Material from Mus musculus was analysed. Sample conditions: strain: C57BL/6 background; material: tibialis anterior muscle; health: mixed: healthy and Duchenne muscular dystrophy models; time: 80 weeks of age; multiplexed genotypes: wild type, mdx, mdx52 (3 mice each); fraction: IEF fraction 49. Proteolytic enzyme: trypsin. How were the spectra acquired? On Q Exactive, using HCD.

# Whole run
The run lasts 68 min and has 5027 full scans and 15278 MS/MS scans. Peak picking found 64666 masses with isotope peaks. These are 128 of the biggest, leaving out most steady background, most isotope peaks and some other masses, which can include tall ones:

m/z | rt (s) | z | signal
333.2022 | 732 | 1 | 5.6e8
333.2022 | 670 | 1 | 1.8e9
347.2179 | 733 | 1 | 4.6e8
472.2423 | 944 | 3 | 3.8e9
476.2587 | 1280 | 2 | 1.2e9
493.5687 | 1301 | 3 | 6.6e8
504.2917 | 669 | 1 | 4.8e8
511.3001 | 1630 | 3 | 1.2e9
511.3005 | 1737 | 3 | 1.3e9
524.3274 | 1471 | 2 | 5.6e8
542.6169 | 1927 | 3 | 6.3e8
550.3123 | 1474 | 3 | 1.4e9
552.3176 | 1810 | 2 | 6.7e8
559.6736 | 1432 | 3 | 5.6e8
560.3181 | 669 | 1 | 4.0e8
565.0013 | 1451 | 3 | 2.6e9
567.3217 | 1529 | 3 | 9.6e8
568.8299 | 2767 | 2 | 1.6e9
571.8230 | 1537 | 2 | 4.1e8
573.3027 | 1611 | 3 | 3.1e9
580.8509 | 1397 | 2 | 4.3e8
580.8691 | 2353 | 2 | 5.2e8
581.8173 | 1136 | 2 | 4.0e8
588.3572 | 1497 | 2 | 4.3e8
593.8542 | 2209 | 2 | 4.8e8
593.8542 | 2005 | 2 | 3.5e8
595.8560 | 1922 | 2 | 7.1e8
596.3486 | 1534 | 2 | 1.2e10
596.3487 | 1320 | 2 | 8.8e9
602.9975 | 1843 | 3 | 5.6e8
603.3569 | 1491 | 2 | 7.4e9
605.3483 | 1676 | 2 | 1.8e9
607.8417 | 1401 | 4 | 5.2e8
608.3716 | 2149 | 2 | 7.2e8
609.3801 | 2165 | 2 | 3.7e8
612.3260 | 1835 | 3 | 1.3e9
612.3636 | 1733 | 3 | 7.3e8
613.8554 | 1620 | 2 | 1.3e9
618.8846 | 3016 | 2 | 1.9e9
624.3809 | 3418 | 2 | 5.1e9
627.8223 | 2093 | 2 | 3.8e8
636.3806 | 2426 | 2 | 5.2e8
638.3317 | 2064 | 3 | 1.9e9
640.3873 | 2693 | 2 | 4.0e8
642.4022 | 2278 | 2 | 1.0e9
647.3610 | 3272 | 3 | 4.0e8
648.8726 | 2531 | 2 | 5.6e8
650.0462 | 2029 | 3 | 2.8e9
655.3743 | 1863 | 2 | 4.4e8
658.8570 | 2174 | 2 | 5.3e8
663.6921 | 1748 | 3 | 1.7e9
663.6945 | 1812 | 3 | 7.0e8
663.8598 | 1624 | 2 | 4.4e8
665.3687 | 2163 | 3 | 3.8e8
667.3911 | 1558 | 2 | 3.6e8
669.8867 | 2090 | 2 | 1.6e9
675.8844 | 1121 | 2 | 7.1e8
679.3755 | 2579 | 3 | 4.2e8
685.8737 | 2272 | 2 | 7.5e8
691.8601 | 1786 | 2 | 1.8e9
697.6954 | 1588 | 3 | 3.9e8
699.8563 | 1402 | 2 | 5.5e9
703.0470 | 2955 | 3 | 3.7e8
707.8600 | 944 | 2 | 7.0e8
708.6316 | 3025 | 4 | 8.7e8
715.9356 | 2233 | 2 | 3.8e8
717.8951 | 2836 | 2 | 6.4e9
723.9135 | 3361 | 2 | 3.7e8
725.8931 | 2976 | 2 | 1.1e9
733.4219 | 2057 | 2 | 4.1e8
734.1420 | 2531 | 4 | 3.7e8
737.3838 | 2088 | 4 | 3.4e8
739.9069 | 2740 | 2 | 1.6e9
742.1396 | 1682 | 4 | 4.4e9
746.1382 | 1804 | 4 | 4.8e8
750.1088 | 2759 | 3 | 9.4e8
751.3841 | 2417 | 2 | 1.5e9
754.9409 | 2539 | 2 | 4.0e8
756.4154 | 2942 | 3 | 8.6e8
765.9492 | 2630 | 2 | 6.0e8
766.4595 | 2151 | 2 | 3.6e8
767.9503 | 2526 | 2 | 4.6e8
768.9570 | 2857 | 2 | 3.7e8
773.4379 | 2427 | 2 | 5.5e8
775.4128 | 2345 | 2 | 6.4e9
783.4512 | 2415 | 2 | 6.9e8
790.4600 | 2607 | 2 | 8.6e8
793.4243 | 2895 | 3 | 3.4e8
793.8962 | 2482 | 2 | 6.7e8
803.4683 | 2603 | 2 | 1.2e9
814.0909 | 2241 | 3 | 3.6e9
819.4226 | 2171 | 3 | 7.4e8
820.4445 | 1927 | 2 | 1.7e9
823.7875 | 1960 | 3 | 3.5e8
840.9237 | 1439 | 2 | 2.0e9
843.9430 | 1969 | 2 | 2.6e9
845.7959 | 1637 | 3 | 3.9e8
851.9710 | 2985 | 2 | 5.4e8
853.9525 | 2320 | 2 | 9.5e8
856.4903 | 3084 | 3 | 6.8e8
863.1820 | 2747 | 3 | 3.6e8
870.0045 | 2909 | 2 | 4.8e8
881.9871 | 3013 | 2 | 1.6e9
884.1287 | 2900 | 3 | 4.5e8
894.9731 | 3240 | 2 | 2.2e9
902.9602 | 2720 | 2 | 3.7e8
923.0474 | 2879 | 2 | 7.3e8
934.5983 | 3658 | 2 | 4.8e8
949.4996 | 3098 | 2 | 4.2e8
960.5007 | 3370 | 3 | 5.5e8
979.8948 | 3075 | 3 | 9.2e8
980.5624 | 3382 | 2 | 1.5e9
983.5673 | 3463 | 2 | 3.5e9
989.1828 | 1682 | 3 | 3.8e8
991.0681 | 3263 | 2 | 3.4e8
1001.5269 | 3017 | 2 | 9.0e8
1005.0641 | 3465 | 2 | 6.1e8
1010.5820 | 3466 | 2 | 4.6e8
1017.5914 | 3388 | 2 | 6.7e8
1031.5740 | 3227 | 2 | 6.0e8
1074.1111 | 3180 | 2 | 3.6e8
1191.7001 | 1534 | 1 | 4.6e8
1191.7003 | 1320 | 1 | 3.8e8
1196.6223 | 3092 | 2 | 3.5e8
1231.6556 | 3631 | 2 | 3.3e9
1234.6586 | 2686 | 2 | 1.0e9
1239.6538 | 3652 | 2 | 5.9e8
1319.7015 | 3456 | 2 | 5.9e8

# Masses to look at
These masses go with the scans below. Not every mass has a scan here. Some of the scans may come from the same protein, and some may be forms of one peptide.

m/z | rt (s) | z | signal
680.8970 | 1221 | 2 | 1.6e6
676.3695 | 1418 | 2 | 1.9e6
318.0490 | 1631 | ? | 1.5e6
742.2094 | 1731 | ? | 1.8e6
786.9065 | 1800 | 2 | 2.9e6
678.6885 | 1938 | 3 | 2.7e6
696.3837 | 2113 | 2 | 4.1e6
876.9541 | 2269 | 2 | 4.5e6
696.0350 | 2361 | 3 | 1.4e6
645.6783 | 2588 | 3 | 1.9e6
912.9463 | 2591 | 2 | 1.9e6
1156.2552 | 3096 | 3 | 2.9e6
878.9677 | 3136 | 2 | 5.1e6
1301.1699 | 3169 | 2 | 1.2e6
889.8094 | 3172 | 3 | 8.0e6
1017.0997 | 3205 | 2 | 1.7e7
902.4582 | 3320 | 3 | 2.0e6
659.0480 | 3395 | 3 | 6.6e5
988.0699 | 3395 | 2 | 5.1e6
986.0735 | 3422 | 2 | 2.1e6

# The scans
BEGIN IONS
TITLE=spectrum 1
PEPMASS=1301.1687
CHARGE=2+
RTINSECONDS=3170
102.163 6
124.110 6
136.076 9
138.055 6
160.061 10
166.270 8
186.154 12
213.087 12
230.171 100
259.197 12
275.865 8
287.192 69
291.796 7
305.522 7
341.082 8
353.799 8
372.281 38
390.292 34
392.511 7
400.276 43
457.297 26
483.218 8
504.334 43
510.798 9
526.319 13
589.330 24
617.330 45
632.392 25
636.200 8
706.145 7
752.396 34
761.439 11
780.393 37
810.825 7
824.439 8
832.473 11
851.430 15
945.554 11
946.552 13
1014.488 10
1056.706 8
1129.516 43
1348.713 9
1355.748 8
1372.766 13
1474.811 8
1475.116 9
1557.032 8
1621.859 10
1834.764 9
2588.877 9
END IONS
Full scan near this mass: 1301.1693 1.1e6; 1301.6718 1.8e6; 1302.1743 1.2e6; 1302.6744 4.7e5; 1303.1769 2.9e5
Fragment assignments: no ion series assigned
Interpretation: no peptide assigned

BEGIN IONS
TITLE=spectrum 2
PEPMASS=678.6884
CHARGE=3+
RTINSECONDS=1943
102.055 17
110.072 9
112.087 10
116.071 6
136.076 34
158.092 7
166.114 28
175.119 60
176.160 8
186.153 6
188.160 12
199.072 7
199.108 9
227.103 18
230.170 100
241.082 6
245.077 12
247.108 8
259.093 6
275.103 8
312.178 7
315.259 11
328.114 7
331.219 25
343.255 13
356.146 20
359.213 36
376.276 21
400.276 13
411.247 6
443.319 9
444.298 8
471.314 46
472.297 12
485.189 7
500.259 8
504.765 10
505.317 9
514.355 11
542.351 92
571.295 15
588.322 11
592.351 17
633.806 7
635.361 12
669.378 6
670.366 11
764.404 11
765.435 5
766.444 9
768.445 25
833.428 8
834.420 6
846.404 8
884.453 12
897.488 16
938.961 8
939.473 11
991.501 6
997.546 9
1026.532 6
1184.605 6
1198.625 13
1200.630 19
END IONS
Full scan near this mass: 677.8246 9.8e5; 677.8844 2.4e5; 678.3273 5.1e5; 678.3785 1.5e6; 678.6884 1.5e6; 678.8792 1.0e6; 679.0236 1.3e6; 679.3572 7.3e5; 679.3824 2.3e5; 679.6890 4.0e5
Fragment assignments:
* 102.055 = imm(E)
* 112.087 = imm(R-NH3)
* 136.076 = imm(Y)
* 158.092 = y_1-NH3
* 166.114 = y_2^2+
* 175.119 = y_1
* 199.108 = int. PE-CO
* 227.103 = int. PE
* 230.170 = cleaved tag
* 241.082 = int. EE-H2O
* 259.093 = int. EE
* 315.259 = a_1
* 331.219 = y_2
* 343.255 = b_1
* 356.146 = int. PEE
* 400.276 = b_2
* 443.319 = a_3
* 471.314 = b_3
* 485.189 = int. PEEE
* 500.259 = y_4-NH3
* 504.765 = y_9^2+
* 514.355 = a_4
* 542.351 = b_4
* 571.295 = y_5-NH3
* 588.322 = y_5
* 633.806 = y_11^2+
* 669.378 = y_6-H2O
* 670.366 = y_6-NH3
* 768.445 = b_6
* 833.428 = y_7-NH3
* 846.404 = y_16^2+
* 897.488 = b_7
* 991.501 = y_9-NH3
* 1026.532 = b_8
* 1184.605 = b_10
Interpretation: (+229.16)-LGAAPEEESAYVAGERR (99%)
Source protein: NSFL1 cofactor p47 (Nsfl1c, Q9CZ44)

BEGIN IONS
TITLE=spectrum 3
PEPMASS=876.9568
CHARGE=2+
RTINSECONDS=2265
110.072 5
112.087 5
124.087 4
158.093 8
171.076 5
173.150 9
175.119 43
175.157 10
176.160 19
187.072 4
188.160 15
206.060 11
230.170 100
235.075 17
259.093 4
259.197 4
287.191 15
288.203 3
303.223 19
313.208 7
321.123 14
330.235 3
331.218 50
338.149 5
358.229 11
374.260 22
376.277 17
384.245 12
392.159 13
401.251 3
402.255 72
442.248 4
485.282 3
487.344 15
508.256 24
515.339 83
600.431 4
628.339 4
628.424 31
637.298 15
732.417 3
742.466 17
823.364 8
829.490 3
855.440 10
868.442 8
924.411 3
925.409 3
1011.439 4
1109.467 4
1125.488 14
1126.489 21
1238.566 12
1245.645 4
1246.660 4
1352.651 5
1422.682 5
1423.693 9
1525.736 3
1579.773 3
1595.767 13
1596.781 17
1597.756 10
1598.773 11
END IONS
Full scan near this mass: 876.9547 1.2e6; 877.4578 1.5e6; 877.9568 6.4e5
Fragment assignments:
* 112.087 = imm(R-NH3)
* 158.093 = y_1-NH3
* 175.119 = y_1
* 187.072 = int. GE
* 230.170 = cleaved tag
* 235.075 = int. AM(+31.99)
* 259.093 = int. EE
* 303.223 = a_1
* 321.123 = y_2-NH3
* 331.218 = b_1
* 338.149 = y_2
* 374.260 = a_2
* 384.245 = b_2-H2O
* 392.159 = y_3-NH3
* 402.255 = b_2
* 487.344 = a_3
* 508.256 = y_4
* 515.339 = b_3
* 600.431 = a_4
* 628.424 = b_4
* 637.298 = y_5
* 742.466 = b_5
* 823.364 = y_7
* 829.490 = b_6
* 868.442 = precursor-NH3^2+
* 924.411 = y_8
* 925.409 = y_8 M+1
* 1011.439 = y_9
* 1125.488 = y_10
* 1238.566 = y_11
* 1245.645 = b_10
* 1422.682 = y_13
Interpretation: (+229.16)-TALINSTGEEVAM(+31.99)R (90%)
Source protein: Prelamin-A/C (Lmna, P48678)

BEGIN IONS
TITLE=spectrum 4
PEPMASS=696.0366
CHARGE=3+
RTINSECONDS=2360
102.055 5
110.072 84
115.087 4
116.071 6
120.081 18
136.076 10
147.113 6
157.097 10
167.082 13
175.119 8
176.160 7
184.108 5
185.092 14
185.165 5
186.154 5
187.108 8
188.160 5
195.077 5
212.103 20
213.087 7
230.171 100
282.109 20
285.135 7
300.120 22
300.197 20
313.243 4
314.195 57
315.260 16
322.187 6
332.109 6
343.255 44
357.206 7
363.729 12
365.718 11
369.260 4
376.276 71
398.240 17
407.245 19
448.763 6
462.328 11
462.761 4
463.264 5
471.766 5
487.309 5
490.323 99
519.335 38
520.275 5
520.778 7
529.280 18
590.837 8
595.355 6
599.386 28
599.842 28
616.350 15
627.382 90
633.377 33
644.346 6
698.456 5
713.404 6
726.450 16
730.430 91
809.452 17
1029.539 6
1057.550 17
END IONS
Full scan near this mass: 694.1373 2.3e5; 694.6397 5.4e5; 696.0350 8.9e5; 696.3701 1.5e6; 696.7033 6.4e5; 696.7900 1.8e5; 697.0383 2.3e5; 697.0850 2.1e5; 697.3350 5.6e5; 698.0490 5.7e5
Fragment assignments:
* 102.055 = imm(E)
* 110.072 = imm(H)
* 120.081 = imm(F)
* 157.097 = int. PS-CO
* 167.082 = int. PS-H2O
* 184.108 = int. PN-CO
* 185.092 = int. PS
* 187.108 = int. VS
* 212.103 = int. PN
* 213.087 = int. DP
* 230.171 = cleaved tag
* 282.109 = int. DPS-H2O
* 285.135 = int. FH
* 300.120 = int. DPS
* 314.195 = b_3^2+
* 315.260 = a_1
* 332.109 = int. SED
* 343.255 = b_1
* 357.206 = y_4-NH3^2+
* 363.729 = b_4^2+
* 365.718 = y_4^2+
* 376.276 = y_1
* 398.240 = b_5-H2O^2+
* 407.245 = b_5^2+
* 462.328 = a_2
* 462.761 = b_6-H2O^2+
* 471.766 = b_6^2+
* 490.323 = b_2
* 519.335 = y_2
* 520.275 = b_7-H2O^2+
* 529.280 = b_7^2+
* 599.386 = a_3
* 616.350 = y_3-NH3
* 627.382 = b_3
* 633.377 = y_3
* 698.456 = a_4
* 713.404 = y_4-NH3
* 726.450 = b_4
* 730.430 = y_4
* 1029.539 = y_7
* 1057.550 = b_7
Interpretation: (+229.16)-LFHVSEDPSDPNE(+14.02)K(+229.16) (90%)
Source protein: Glycogen debranching enzyme (Agl, F8VPN4)

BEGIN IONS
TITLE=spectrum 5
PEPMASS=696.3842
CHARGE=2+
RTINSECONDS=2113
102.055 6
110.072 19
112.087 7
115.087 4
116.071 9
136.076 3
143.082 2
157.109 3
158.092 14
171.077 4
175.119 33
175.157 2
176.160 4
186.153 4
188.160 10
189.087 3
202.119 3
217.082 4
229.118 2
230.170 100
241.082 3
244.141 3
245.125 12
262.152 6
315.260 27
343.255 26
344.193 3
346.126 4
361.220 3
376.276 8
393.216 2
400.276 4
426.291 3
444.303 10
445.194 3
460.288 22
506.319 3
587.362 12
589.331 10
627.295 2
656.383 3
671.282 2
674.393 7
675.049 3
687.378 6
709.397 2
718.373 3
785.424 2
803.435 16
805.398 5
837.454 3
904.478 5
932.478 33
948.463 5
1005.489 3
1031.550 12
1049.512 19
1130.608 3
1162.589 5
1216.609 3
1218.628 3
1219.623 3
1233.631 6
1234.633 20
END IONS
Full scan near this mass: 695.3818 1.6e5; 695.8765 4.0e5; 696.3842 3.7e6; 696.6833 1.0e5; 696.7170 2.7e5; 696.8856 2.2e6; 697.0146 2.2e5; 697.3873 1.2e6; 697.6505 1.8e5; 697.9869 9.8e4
Fragment assignments:
* 102.055 = imm(E)
* 112.087 = imm(R-NH3)
* 157.109 = y_1-H2O
* 158.092 = y_1-NH3
* 175.119 = y_1
* 189.087 = int. SE-CO
* 217.082 = int. SE
* 229.118 = int. EV
* 230.170 = cleaved tag
* 244.141 = y_2-H2O
* 245.125 = y_2-NH3
* 262.152 = y_2
* 315.260 = a_1
* 343.255 = b_1
* 344.193 = y_3-NH3
* 346.126 = int. SEE
* 361.220 = y_3
* 426.291 = b_2-H2O
* 444.303 = b_2
* 445.194 = int. SEEV
* 460.288 = y_4
* 587.362 = b_3
* 589.331 = y_5
* 656.383 = b_4-H2O
* 674.393 = b_4
* 687.378 = precursor-H2O^2+
* 718.373 = y_6
* 785.424 = b_5-H2O
* 803.435 = b_5
* 805.398 = y_7
* 904.478 = a_6
* 932.478 = b_6
* 948.463 = y_8
* 1031.550 = b_7
* 1049.512 = y_9
* 1130.608 = b_8
Interpretation: (+229.16)-ITE(+14.02)SEEVVSR (90%)
Source protein: Prelamin-A/C (Lmna, P48678)

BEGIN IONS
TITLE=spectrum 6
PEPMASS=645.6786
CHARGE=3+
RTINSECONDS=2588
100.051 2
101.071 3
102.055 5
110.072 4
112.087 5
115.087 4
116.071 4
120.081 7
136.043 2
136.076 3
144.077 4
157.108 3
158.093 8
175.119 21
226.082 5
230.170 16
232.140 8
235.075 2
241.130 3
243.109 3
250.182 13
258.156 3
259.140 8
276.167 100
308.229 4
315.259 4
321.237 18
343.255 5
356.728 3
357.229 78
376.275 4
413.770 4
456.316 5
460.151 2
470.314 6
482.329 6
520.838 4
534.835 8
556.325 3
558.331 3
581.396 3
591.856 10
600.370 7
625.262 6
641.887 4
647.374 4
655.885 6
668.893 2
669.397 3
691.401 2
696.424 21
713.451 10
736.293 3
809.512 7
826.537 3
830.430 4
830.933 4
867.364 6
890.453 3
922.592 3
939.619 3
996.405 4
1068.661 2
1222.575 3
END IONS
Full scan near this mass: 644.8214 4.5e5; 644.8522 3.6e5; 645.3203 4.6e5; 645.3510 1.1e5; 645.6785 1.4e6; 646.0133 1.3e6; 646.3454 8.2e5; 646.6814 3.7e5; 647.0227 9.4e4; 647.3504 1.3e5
Fragment assignments:
* 101.071 = imm(Q)
* 102.055 = imm(E)
* 112.087 = imm(R-NH3)
* 157.108 = y_1-H2O
* 158.093 = y_1-NH3
* 175.119 = y_1
* 230.170 = cleaved tag
* 243.109 = int. NQ
* 250.182 = b_2^2+
* 258.156 = y_2-H2O
* 259.140 = y_2-NH3
* 276.167 = y_2
* 315.259 = a_1
* 343.255 = b_1
* 357.229 = b_4^2+
* 482.329 = b_2-NH3
* 581.396 = b_3-NH3
* 696.424 = b_4-NH3
* 713.451 = b_4
* 830.430 = b_12^2+
* 830.933 = b_12^2+ M+1
* 1222.575 = y_10
Interpretation: (+229.16)-IRVDTLENQVM(+15.99)DTR (70%); alternatively (+229.16)-IRVDLTENQVM(+15.99)DTR (15%)
Source protein: Glutathione S-transferase Mu 3 (Gstm3, P19639), if the peptide is right

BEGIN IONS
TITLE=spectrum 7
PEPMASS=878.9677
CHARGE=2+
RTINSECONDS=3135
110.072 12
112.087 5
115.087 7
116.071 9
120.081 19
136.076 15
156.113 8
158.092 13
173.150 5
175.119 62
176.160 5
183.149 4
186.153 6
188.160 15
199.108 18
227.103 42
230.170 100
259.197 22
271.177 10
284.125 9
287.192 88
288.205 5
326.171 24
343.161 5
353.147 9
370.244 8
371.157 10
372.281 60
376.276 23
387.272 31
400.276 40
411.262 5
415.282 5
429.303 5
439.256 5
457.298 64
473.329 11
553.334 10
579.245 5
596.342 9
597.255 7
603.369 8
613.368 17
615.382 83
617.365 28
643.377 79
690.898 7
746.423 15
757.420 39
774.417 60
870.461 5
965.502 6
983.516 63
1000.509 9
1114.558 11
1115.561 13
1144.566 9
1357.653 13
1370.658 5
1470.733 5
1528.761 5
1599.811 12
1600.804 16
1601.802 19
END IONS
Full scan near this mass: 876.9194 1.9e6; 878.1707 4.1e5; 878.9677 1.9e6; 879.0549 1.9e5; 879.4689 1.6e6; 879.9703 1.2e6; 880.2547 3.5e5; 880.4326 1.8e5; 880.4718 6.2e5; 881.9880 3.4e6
Fragment assignments:
* 112.087 = imm(R-NH3)
* 158.092 = y_1-NH3
* 175.119 = y_1
* 199.108 = int. PE-CO
* 227.103 = int. PE
* 230.170 = cleaved tag
* 259.197 = a_1
* 271.177 = y_2-NH3
* 284.125 = int. PEG
* 287.192 = b_1
* 288.205 = y_2
* 326.171 = int. PEV
* 370.244 = y_3-NH3
* 371.157 = int. PEGS
* 372.281 = a_2
* 387.272 = y_3
* 400.276 = b_2
* 429.303 = a_3
* 439.256 = int. PEVL
* 457.298 = b_3
* 596.342 = y_5-NH3
* 597.255 = int. PEGSPE
* 613.368 = y_5
* 615.382 = a_4
* 643.377 = b_4
* 746.423 = a_5
* 757.420 = y_7
* 774.417 = b_5
* 870.461 = precursor-NH3^2+
* 965.502 = y_9-H2O
* 983.516 = y_9
* 1000.509 = b_7
* 1114.558 = y_10
* 1115.561 = y_10 M+1
* 1144.566 = b_9
* 1357.653 = y_12
* 1370.658 = b_11
* 1470.733 = y_13
Interpretation: (+229.16)-GIGWMPEGSPEVLR (99%)
Source protein: Nebulin (Neb, A0A571BF58)

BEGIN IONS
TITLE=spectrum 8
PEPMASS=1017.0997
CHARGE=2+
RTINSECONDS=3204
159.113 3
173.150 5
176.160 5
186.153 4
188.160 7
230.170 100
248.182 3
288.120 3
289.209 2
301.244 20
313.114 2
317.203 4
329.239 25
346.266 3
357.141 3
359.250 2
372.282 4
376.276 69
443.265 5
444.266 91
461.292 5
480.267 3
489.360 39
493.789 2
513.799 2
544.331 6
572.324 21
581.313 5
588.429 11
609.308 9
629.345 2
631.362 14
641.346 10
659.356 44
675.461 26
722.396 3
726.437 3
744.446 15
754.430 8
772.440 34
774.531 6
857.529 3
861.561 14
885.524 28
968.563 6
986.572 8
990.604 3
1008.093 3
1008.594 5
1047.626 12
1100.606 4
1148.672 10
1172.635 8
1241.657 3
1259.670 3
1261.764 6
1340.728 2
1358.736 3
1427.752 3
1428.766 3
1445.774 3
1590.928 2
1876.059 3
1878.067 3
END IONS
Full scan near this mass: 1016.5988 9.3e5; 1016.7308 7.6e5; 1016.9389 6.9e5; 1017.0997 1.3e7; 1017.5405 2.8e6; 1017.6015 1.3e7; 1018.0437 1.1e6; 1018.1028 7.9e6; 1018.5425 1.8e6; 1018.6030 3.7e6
Fragment assignments:
* 230.170 = cleaved tag
* 288.120 = int. TGE
* 301.244 = a_1
* 329.239 = b_1
* 359.250 = y_1-NH3
* 376.276 = y_1
* 444.266 = b_2
* 489.360 = y_2
* 544.331 = a_3
* 572.324 = b_3
* 588.429 = y_3
* 631.362 = a_4
* 641.346 = b_4-H2O
* 659.356 = b_4
* 675.461 = y_4
* 744.446 = a_5
* 754.430 = b_5-H2O
* 772.440 = b_5
* 774.531 = y_5
* 857.529 = a_6
* 861.561 = y_6
* 885.524 = b_6
* 968.563 = b_7-H2O
* 986.572 = b_7
* 990.604 = y_7
* 1008.093 = precursor-H2O^2+
* 1008.594 = precursor-NH3^2+
* 1047.626 = y_8
* 1148.672 = y_9
* 1172.635 = b_9
* 1241.657 = b_10-H2O
* 1259.670 = b_10
* 1261.764 = y_10
* 1340.728 = b_11-H2O
* 1358.736 = b_11
* 1427.752 = b_12-H2O
* 1428.766 = b_12-H2O M+1
* 1445.774 = b_12
Interpretation: (+229.16)-VDQSILTGESVSVIK(+229.16) (99%)
Source protein: Sarcoplasmic/endoplasmic reticulum calcium ATPase 1 (Atp2a1, Q8R429) (or a close relative)

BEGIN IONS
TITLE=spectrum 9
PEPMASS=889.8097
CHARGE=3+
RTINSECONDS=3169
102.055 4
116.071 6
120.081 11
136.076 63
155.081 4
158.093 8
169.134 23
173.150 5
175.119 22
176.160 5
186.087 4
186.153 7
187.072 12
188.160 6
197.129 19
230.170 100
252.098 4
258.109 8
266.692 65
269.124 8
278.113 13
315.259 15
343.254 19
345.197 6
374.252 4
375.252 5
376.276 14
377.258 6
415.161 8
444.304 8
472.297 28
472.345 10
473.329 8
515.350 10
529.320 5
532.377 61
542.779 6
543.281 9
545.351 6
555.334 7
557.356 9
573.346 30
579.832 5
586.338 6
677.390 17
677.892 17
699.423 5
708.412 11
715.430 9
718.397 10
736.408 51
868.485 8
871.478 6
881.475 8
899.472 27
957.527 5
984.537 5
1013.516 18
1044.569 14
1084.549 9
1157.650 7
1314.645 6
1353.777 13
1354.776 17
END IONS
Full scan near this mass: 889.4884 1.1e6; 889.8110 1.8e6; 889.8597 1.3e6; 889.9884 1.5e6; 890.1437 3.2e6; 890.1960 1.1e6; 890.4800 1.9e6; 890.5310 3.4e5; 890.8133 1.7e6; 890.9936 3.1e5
Fragment assignments:
* 102.055 = imm(E)
* 120.081 = imm(F)
* 136.076 = imm(Y)
* 158.093 = y_1-NH3
* 169.134 = int. PV-CO
* 175.119 = y_1
* 186.087 = int. NA
* 197.129 = int. PV
* 230.170 = cleaved tag
* 266.692 = y_2^2+
* 278.113 = int. YN
* 315.259 = a_1
* 343.254 = b_1
* 444.304 = a_2
* 472.297 = b_2
* 515.350 = y_2-NH3
* 532.377 = y_2
* 545.351 = a_3
* 555.334 = b_3-H2O
* 573.346 = b_3
* 677.390 = y_9^2+
* 677.892 = y_9^2+ M+1
* 708.412 = a_4
* 718.397 = b_4-H2O
* 736.408 = b_4
* 871.478 = a_5
* 899.472 = b_5
* 957.527 = y_5
* 1013.516 = b_6
* 1044.569 = y_6
* 1084.549 = b_7
* 1157.650 = y_7
* 1314.645 = b_9
* 1353.777 = y_9
* 1354.776 = y_9 M+1
Interpretation: (+229.16)-LETYYNATEPVISFYDK(+229.16)R (99%)
Source protein: Adenylate kinase isoenzyme 1 (Ak1, Q9R0Y5)

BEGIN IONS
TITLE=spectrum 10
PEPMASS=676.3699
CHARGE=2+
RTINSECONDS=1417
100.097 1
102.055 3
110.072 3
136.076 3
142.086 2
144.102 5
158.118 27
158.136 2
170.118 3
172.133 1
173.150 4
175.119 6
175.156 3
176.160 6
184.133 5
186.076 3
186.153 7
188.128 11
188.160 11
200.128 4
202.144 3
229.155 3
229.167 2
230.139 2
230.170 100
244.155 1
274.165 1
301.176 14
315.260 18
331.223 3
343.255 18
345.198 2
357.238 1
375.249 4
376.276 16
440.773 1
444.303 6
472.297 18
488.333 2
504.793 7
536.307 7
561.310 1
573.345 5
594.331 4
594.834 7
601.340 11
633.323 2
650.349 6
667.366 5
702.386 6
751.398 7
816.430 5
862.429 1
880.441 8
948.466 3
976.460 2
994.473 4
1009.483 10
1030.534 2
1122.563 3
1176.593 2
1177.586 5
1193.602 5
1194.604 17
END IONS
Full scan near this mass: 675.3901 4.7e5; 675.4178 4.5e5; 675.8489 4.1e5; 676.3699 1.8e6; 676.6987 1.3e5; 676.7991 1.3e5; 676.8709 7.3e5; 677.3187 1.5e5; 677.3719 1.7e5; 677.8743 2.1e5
Fragment assignments:
* 102.055 = imm(E)
* 230.170 = cleaved tag
* 315.260 = a_1
* 343.255 = b_1
* 376.276 = y_1
* 444.303 = a_2
* 472.297 = b_2
* 536.307 = y_2
* 573.345 = a_3
* 601.340 = b_3
* 633.323 = y_3-NH3
* 650.349 = y_3
* 667.366 = precursor-H2O^2+
* 702.386 = b_4
* 751.398 = y_4
* 816.430 = b_5
* 862.429 = y_5-H2O
* 880.441 = y_5
* 948.466 = a_6
* 976.460 = b_6
* 1009.483 = y_6
Interpretation: (+229.16)-IEETNC(+57.02)K(+229.16) (99%)
Source protein: Complement component C6 (C6, E9Q6D8)

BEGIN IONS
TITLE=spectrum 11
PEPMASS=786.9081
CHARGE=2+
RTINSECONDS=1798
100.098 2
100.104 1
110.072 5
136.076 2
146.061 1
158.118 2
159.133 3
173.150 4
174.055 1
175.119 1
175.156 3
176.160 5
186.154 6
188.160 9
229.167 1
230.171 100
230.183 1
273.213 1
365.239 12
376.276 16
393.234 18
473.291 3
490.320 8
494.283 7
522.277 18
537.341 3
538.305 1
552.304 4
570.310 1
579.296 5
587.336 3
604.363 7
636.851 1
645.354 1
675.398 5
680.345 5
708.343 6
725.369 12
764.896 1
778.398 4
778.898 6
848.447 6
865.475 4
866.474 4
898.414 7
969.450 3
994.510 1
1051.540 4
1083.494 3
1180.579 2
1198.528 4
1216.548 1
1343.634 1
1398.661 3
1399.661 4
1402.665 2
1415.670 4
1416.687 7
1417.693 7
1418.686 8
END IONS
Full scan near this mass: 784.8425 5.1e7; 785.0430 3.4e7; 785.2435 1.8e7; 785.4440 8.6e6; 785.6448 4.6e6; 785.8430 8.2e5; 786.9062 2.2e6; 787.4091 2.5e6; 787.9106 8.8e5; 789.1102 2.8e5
Fragment assignments:
* 136.076 = imm(Y)
* 230.171 = cleaved tag
* 365.239 = a_1
* 376.276 = y_1
* 393.234 = b_1
* 473.291 = y_2-NH3
* 490.320 = y_2
* 494.283 = a_2
* 522.277 = b_2
* 579.296 = b_3
* 587.336 = y_3-NH3
* 604.363 = y_3
* 675.398 = y_4
* 680.345 = a_4
* 708.343 = b_4
* 778.398 = precursor-NH3^2+
* 778.898 = precursor-NH3^2+ M+1
* 848.447 = y_5-NH3
* 865.475 = y_5
* 866.474 = y_5 M+1
* 898.414 = b_5
* 969.450 = b_6
* 994.510 = y_6
* 1051.540 = y_7
* 1083.494 = b_7
* 1180.579 = y_8
Interpretation: (+229.16)-YEGEW(+3.99)ANNK(+229.16) (90%)
Source protein: Junctophilin-1 (Jph1, Q9ET80)

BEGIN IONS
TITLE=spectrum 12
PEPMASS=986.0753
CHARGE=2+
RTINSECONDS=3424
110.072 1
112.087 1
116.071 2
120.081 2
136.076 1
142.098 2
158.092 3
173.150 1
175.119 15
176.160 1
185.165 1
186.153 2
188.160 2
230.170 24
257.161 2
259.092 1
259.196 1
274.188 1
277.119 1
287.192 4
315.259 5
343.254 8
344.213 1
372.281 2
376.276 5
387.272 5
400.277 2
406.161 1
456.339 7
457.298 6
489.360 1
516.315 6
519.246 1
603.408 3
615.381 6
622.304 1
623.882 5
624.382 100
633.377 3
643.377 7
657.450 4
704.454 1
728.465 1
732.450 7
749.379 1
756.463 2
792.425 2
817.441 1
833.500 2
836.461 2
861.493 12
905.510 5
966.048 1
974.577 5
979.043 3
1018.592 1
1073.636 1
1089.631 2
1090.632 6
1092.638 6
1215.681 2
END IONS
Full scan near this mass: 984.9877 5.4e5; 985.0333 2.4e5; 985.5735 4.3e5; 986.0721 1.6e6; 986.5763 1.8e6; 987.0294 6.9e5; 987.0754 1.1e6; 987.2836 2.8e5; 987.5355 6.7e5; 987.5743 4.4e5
Fragment assignments:
* 230.170 = cleaved tag
* 259.196 = a_1
* 287.192 = b_1
* 372.281 = a_2
* 376.276 = y_1
* 400.277 = b_2
* 457.298 = b_3
* 615.381 = a_4
* 633.377 = y_3
* 643.377 = b_4
* 728.465 = a_5
* 756.463 = b_5
* 861.493 = y_5
* 1092.638 = b_9-H2O
* 1215.681 = y_9
Interpretation: (+229.16)-GIGWIPIGSLDQEK(+229.16) (98%)
Source protein: Nebulin (Neb, A0A571BF58)

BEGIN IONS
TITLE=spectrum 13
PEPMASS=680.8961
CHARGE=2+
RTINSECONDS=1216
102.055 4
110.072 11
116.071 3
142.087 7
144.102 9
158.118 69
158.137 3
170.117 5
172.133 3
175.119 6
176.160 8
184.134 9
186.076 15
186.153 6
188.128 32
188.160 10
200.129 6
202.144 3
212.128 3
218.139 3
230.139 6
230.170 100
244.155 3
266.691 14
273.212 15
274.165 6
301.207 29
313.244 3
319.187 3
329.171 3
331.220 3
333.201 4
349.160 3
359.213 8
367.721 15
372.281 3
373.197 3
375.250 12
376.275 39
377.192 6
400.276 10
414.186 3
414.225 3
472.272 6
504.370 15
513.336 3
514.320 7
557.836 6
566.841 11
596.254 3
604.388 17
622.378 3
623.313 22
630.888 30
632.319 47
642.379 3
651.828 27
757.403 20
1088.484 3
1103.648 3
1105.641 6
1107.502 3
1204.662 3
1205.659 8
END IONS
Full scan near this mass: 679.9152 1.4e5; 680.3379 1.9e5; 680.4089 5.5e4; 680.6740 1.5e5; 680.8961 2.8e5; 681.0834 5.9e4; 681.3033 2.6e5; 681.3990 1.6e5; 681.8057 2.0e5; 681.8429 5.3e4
Fragment assignments:
* 230.170 = cleaved tag
* 273.212 = a_1
* 301.207 = b_1
* 372.281 = a_2
* 376.275 = y_1
* 400.276 = b_2
* 514.320 = b_3
* 604.388 = y_2
* 642.379 = b_4
* 757.403 = b_5
Interpretation: (+229.16)-AVNQDK(+100.02)K(+229.16) (90%)
Source protein: Sarcoplasmic/endoplasmic reticulum calcium ATPase 1 (Atp2a1, Q8R429) (or a close relative)

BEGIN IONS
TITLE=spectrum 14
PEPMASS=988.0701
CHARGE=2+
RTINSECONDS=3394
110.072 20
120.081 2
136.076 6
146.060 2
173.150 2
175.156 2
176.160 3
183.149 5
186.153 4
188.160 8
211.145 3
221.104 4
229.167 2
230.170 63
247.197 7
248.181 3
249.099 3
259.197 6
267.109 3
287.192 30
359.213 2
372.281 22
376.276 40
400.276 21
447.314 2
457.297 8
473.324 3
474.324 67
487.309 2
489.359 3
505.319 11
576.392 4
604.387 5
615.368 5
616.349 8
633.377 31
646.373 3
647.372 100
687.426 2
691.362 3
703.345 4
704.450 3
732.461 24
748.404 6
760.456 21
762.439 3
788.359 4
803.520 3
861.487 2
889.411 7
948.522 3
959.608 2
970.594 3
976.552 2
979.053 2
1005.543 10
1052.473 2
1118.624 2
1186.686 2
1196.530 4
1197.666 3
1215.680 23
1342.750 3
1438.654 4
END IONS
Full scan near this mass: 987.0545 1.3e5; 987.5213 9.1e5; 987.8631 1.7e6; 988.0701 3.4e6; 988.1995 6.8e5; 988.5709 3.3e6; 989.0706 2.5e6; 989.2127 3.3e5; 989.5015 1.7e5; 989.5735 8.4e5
Relative to scan 12, this peptide measures about 3.99 Da heavier. The peaks in common include that scan's b_1, b_2, b_3, y_1, y_3, y_5 and y_9. Moved by the same mass: scan 12's b_4 to 647.372, b_5 to 760.456.
Fragment assignments:
* 183.149 = int. IP-CO
* 211.145 = int. IP
* 230.170 = cleaved tag
* 259.197 = a_1
* 287.192 = b_1
* 372.281 = a_2
* 376.276 = y_1
* 400.276 = b_2
* 457.297 = b_3
* 487.309 = y_2-H2O
* 505.319 = y_2
* 615.368 = y_3-H2O
* 616.349 = y_3-NH3
* 633.377 = y_3
* 647.372 = b_4
* 732.461 = a_5
* 748.404 = y_4
* 760.456 = b_5
* 861.487 = y_5
* 948.522 = y_6
* 970.594 = b_7
* 979.053 = precursor-H2O^2+
* 1005.543 = y_7
* 1118.624 = y_8
* 1197.666 = y_9-H2O
* 1215.680 = y_9
* 1342.750 = b_11
Interpretation: (+229.16)-GIGW(+3.99)IPIGSLDQEK(+229.16) (90%)
Source protein: Nebulin (Neb, A0A571BF58)

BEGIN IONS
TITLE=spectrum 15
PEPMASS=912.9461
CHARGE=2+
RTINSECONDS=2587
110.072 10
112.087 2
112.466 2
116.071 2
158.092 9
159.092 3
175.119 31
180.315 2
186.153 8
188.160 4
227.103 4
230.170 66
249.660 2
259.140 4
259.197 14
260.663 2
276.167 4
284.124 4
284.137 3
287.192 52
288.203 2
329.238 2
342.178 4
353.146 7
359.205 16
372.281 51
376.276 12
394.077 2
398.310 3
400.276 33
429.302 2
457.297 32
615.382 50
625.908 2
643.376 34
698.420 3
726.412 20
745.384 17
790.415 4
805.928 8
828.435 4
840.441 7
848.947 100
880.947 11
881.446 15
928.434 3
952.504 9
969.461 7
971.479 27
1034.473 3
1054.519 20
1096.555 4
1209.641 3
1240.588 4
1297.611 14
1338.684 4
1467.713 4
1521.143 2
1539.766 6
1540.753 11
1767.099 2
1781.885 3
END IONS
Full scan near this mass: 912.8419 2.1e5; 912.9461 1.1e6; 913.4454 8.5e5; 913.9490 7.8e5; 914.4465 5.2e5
Fragment assignments:
* 112.087 = imm(R-NH3)
* 158.092 = y_1-NH3
* 159.092 = imm(W)
* 175.119 = y_1
* 230.170 = cleaved tag
* 259.140 = y_2-NH3
* 259.197 = a_1
* 276.167 = y_2
* 284.124 = int. PEG
* 287.192 = b_1
* 359.205 = y_3-CH4SO
* 372.281 = a_2
* 400.276 = b_2
* 429.302 = a_3
* 457.297 = b_3
* 615.382 = a_4
* 643.376 = b_4
* 726.412 = b_5-CH4SO
* 745.384 = y_7-CH4SO
* 790.415 = b_5
* 880.947 = precursor-CH4SO^2+
* 881.446 = precursor-CH4SO^2+ M+1
* 952.504 = b_7-CH4SO
* 971.479 = y_9-CH4SO
* 1209.641 = b_10-CH4SO
* 1338.684 = b_11-CH4SO
Interpretation: (+229.16)-GIGWM(+15.99)PEGSIEM(+15.99)TR (99%)
Source protein: Nebulin (Neb, A0A571BF58)

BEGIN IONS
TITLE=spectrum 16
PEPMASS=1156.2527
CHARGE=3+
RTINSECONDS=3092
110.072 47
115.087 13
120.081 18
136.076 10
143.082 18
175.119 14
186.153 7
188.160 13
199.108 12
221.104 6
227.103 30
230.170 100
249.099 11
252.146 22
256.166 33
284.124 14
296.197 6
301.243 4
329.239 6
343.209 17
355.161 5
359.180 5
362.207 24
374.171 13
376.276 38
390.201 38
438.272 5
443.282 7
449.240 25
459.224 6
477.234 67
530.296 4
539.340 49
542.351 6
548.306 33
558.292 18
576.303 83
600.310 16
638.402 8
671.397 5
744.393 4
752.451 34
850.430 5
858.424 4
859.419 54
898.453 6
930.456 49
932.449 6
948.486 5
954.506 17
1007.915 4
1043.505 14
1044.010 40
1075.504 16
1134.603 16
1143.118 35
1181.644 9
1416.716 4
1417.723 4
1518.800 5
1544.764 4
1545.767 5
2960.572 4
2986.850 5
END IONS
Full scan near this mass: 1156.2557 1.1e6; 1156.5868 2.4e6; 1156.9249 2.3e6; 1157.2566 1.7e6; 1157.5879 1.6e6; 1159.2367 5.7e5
Fragment assignments:
* 110.072 = imm(H)
* 120.081 = imm(F)
* 136.076 = imm(Y)
* 199.108 = int. PE-CO
* 227.103 = int. PE
* 230.170 = cleaved tag
* 284.124 = int. PAD
* 355.161 = int. PADA
* 362.207 = a_1
* 374.171 = int. PEF
* 376.276 = y_1
* 390.201 = b_1
* 449.240 = a_2
* 459.224 = b_2-H2O
* 477.234 = b_2
* 539.340 = y_2
* 548.306 = a_3
* 558.292 = b_3-H2O
* 576.303 = b_3
* 638.402 = y_3
* 744.393 = b_5
* 752.451 = y_4
* 859.419 = b_6
* 930.456 = b_7
* 954.506 = y_6
* 1181.644 = y_8
* 1416.716 = b_11
* 1417.723 = b_11 M+1
* 1544.764 = b_12
* 1545.767 = b_12 M+1
Interpretation: (+229.16)-C(+57.02)SVPADAPEFIQHRVN(+0.98)AYNLSDNVYK(+229.16) (65%); alternatively (+229.16)-C(+57.02)SVPADAPEFIQHRVNAYNLSDNVYK(+229.16) selected as M+1 (15%); alternatively (+229.16)-C(+57.02)SVPADAPEFIQ(+0.98)HRVNAYNLSDNVYK(+229.16) (10%)
Source protein: Nebulin (Neb, A0A571BF58)

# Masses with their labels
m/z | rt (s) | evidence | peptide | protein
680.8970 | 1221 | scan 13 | (+229.16)-AVNQDK(+100.02)K(+229.16) | Atp2a1 (or a close relative)
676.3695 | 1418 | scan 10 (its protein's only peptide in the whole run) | (+229.16)-IEETNC(+57.02)K(+229.16) | C6 (rests on one peptide)
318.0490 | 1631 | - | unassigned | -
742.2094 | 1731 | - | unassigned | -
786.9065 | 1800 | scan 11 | (+229.16)-YEGEW(+3.99)ANNK(+229.16) | Jph1
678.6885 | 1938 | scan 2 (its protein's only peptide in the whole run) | (+229.16)-LGAAPEEESAYVAGERR | Nsfl1c (rests on one peptide)
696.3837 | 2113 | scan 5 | (+229.16)-ITE(+14.02)SEEVVSR | Lmna
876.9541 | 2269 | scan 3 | (+229.16)-TALINSTGEEVAM(+31.99)R | Lmna
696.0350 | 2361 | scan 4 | (+229.16)-LFHVSEDPSDPNE(+14.02)K(+229.16) | Agl
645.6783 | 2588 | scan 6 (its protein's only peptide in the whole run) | (+229.16)-IRVDTLENQVM(+15.99)DTR (uncertain) | Gstm3, if the peptide is right (rests on one peptide)
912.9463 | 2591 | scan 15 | (+229.16)-GIGWM(+15.99)PEGSIEM(+15.99)TR | Neb
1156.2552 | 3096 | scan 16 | (+229.16)-C(+57.02)SVPADAPEFIQHRVN(+0.98)AYNLSDNVYK(+229.16) (uncertain) | Neb
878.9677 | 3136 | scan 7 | (+229.16)-GIGWMPEGSPEVLR | Neb
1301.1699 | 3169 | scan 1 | unassigned | -
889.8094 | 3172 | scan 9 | (+229.16)-LETYYNATEPVISFYDK(+229.16)R | Ak1
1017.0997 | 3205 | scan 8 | (+229.16)-VDQSILTGESVSVIK(+229.16) | Atp2a1 (or a close relative)
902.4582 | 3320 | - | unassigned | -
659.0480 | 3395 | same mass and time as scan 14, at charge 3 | (+229.16)-GIGW(+3.99)IPIGSLDQEK(+229.16) | Neb
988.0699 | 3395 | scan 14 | (+229.16)-GIGW(+3.99)IPIGSLDQEK(+229.16) | Neb
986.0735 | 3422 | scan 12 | (+229.16)-GIGWIPIGSLDQEK(+229.16) | Neb

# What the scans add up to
- Scans 3 and 5: 2 peptides of Prelamin-A/C (Lmna, P48678). These scans cover residues 63-72 and 528-541 of its 665 residues.
- Scans 7, 12, 14, 15 and 16: 4 peptides of Nebulin (Neb, A0A571BF58). These scans cover residues 779-804, 1197-1210, 4117-4130 and 4603-4616 of its 7523 residues.
- Scans 8 and 13: 2 peptides of Sarcoplasmic/endoplasmic reticulum calcium ATPase 1 (Atp2a1, Q8R429). These scans cover residues 175-189 and 199-205 of its 994 residues. Each could also come from a close relative.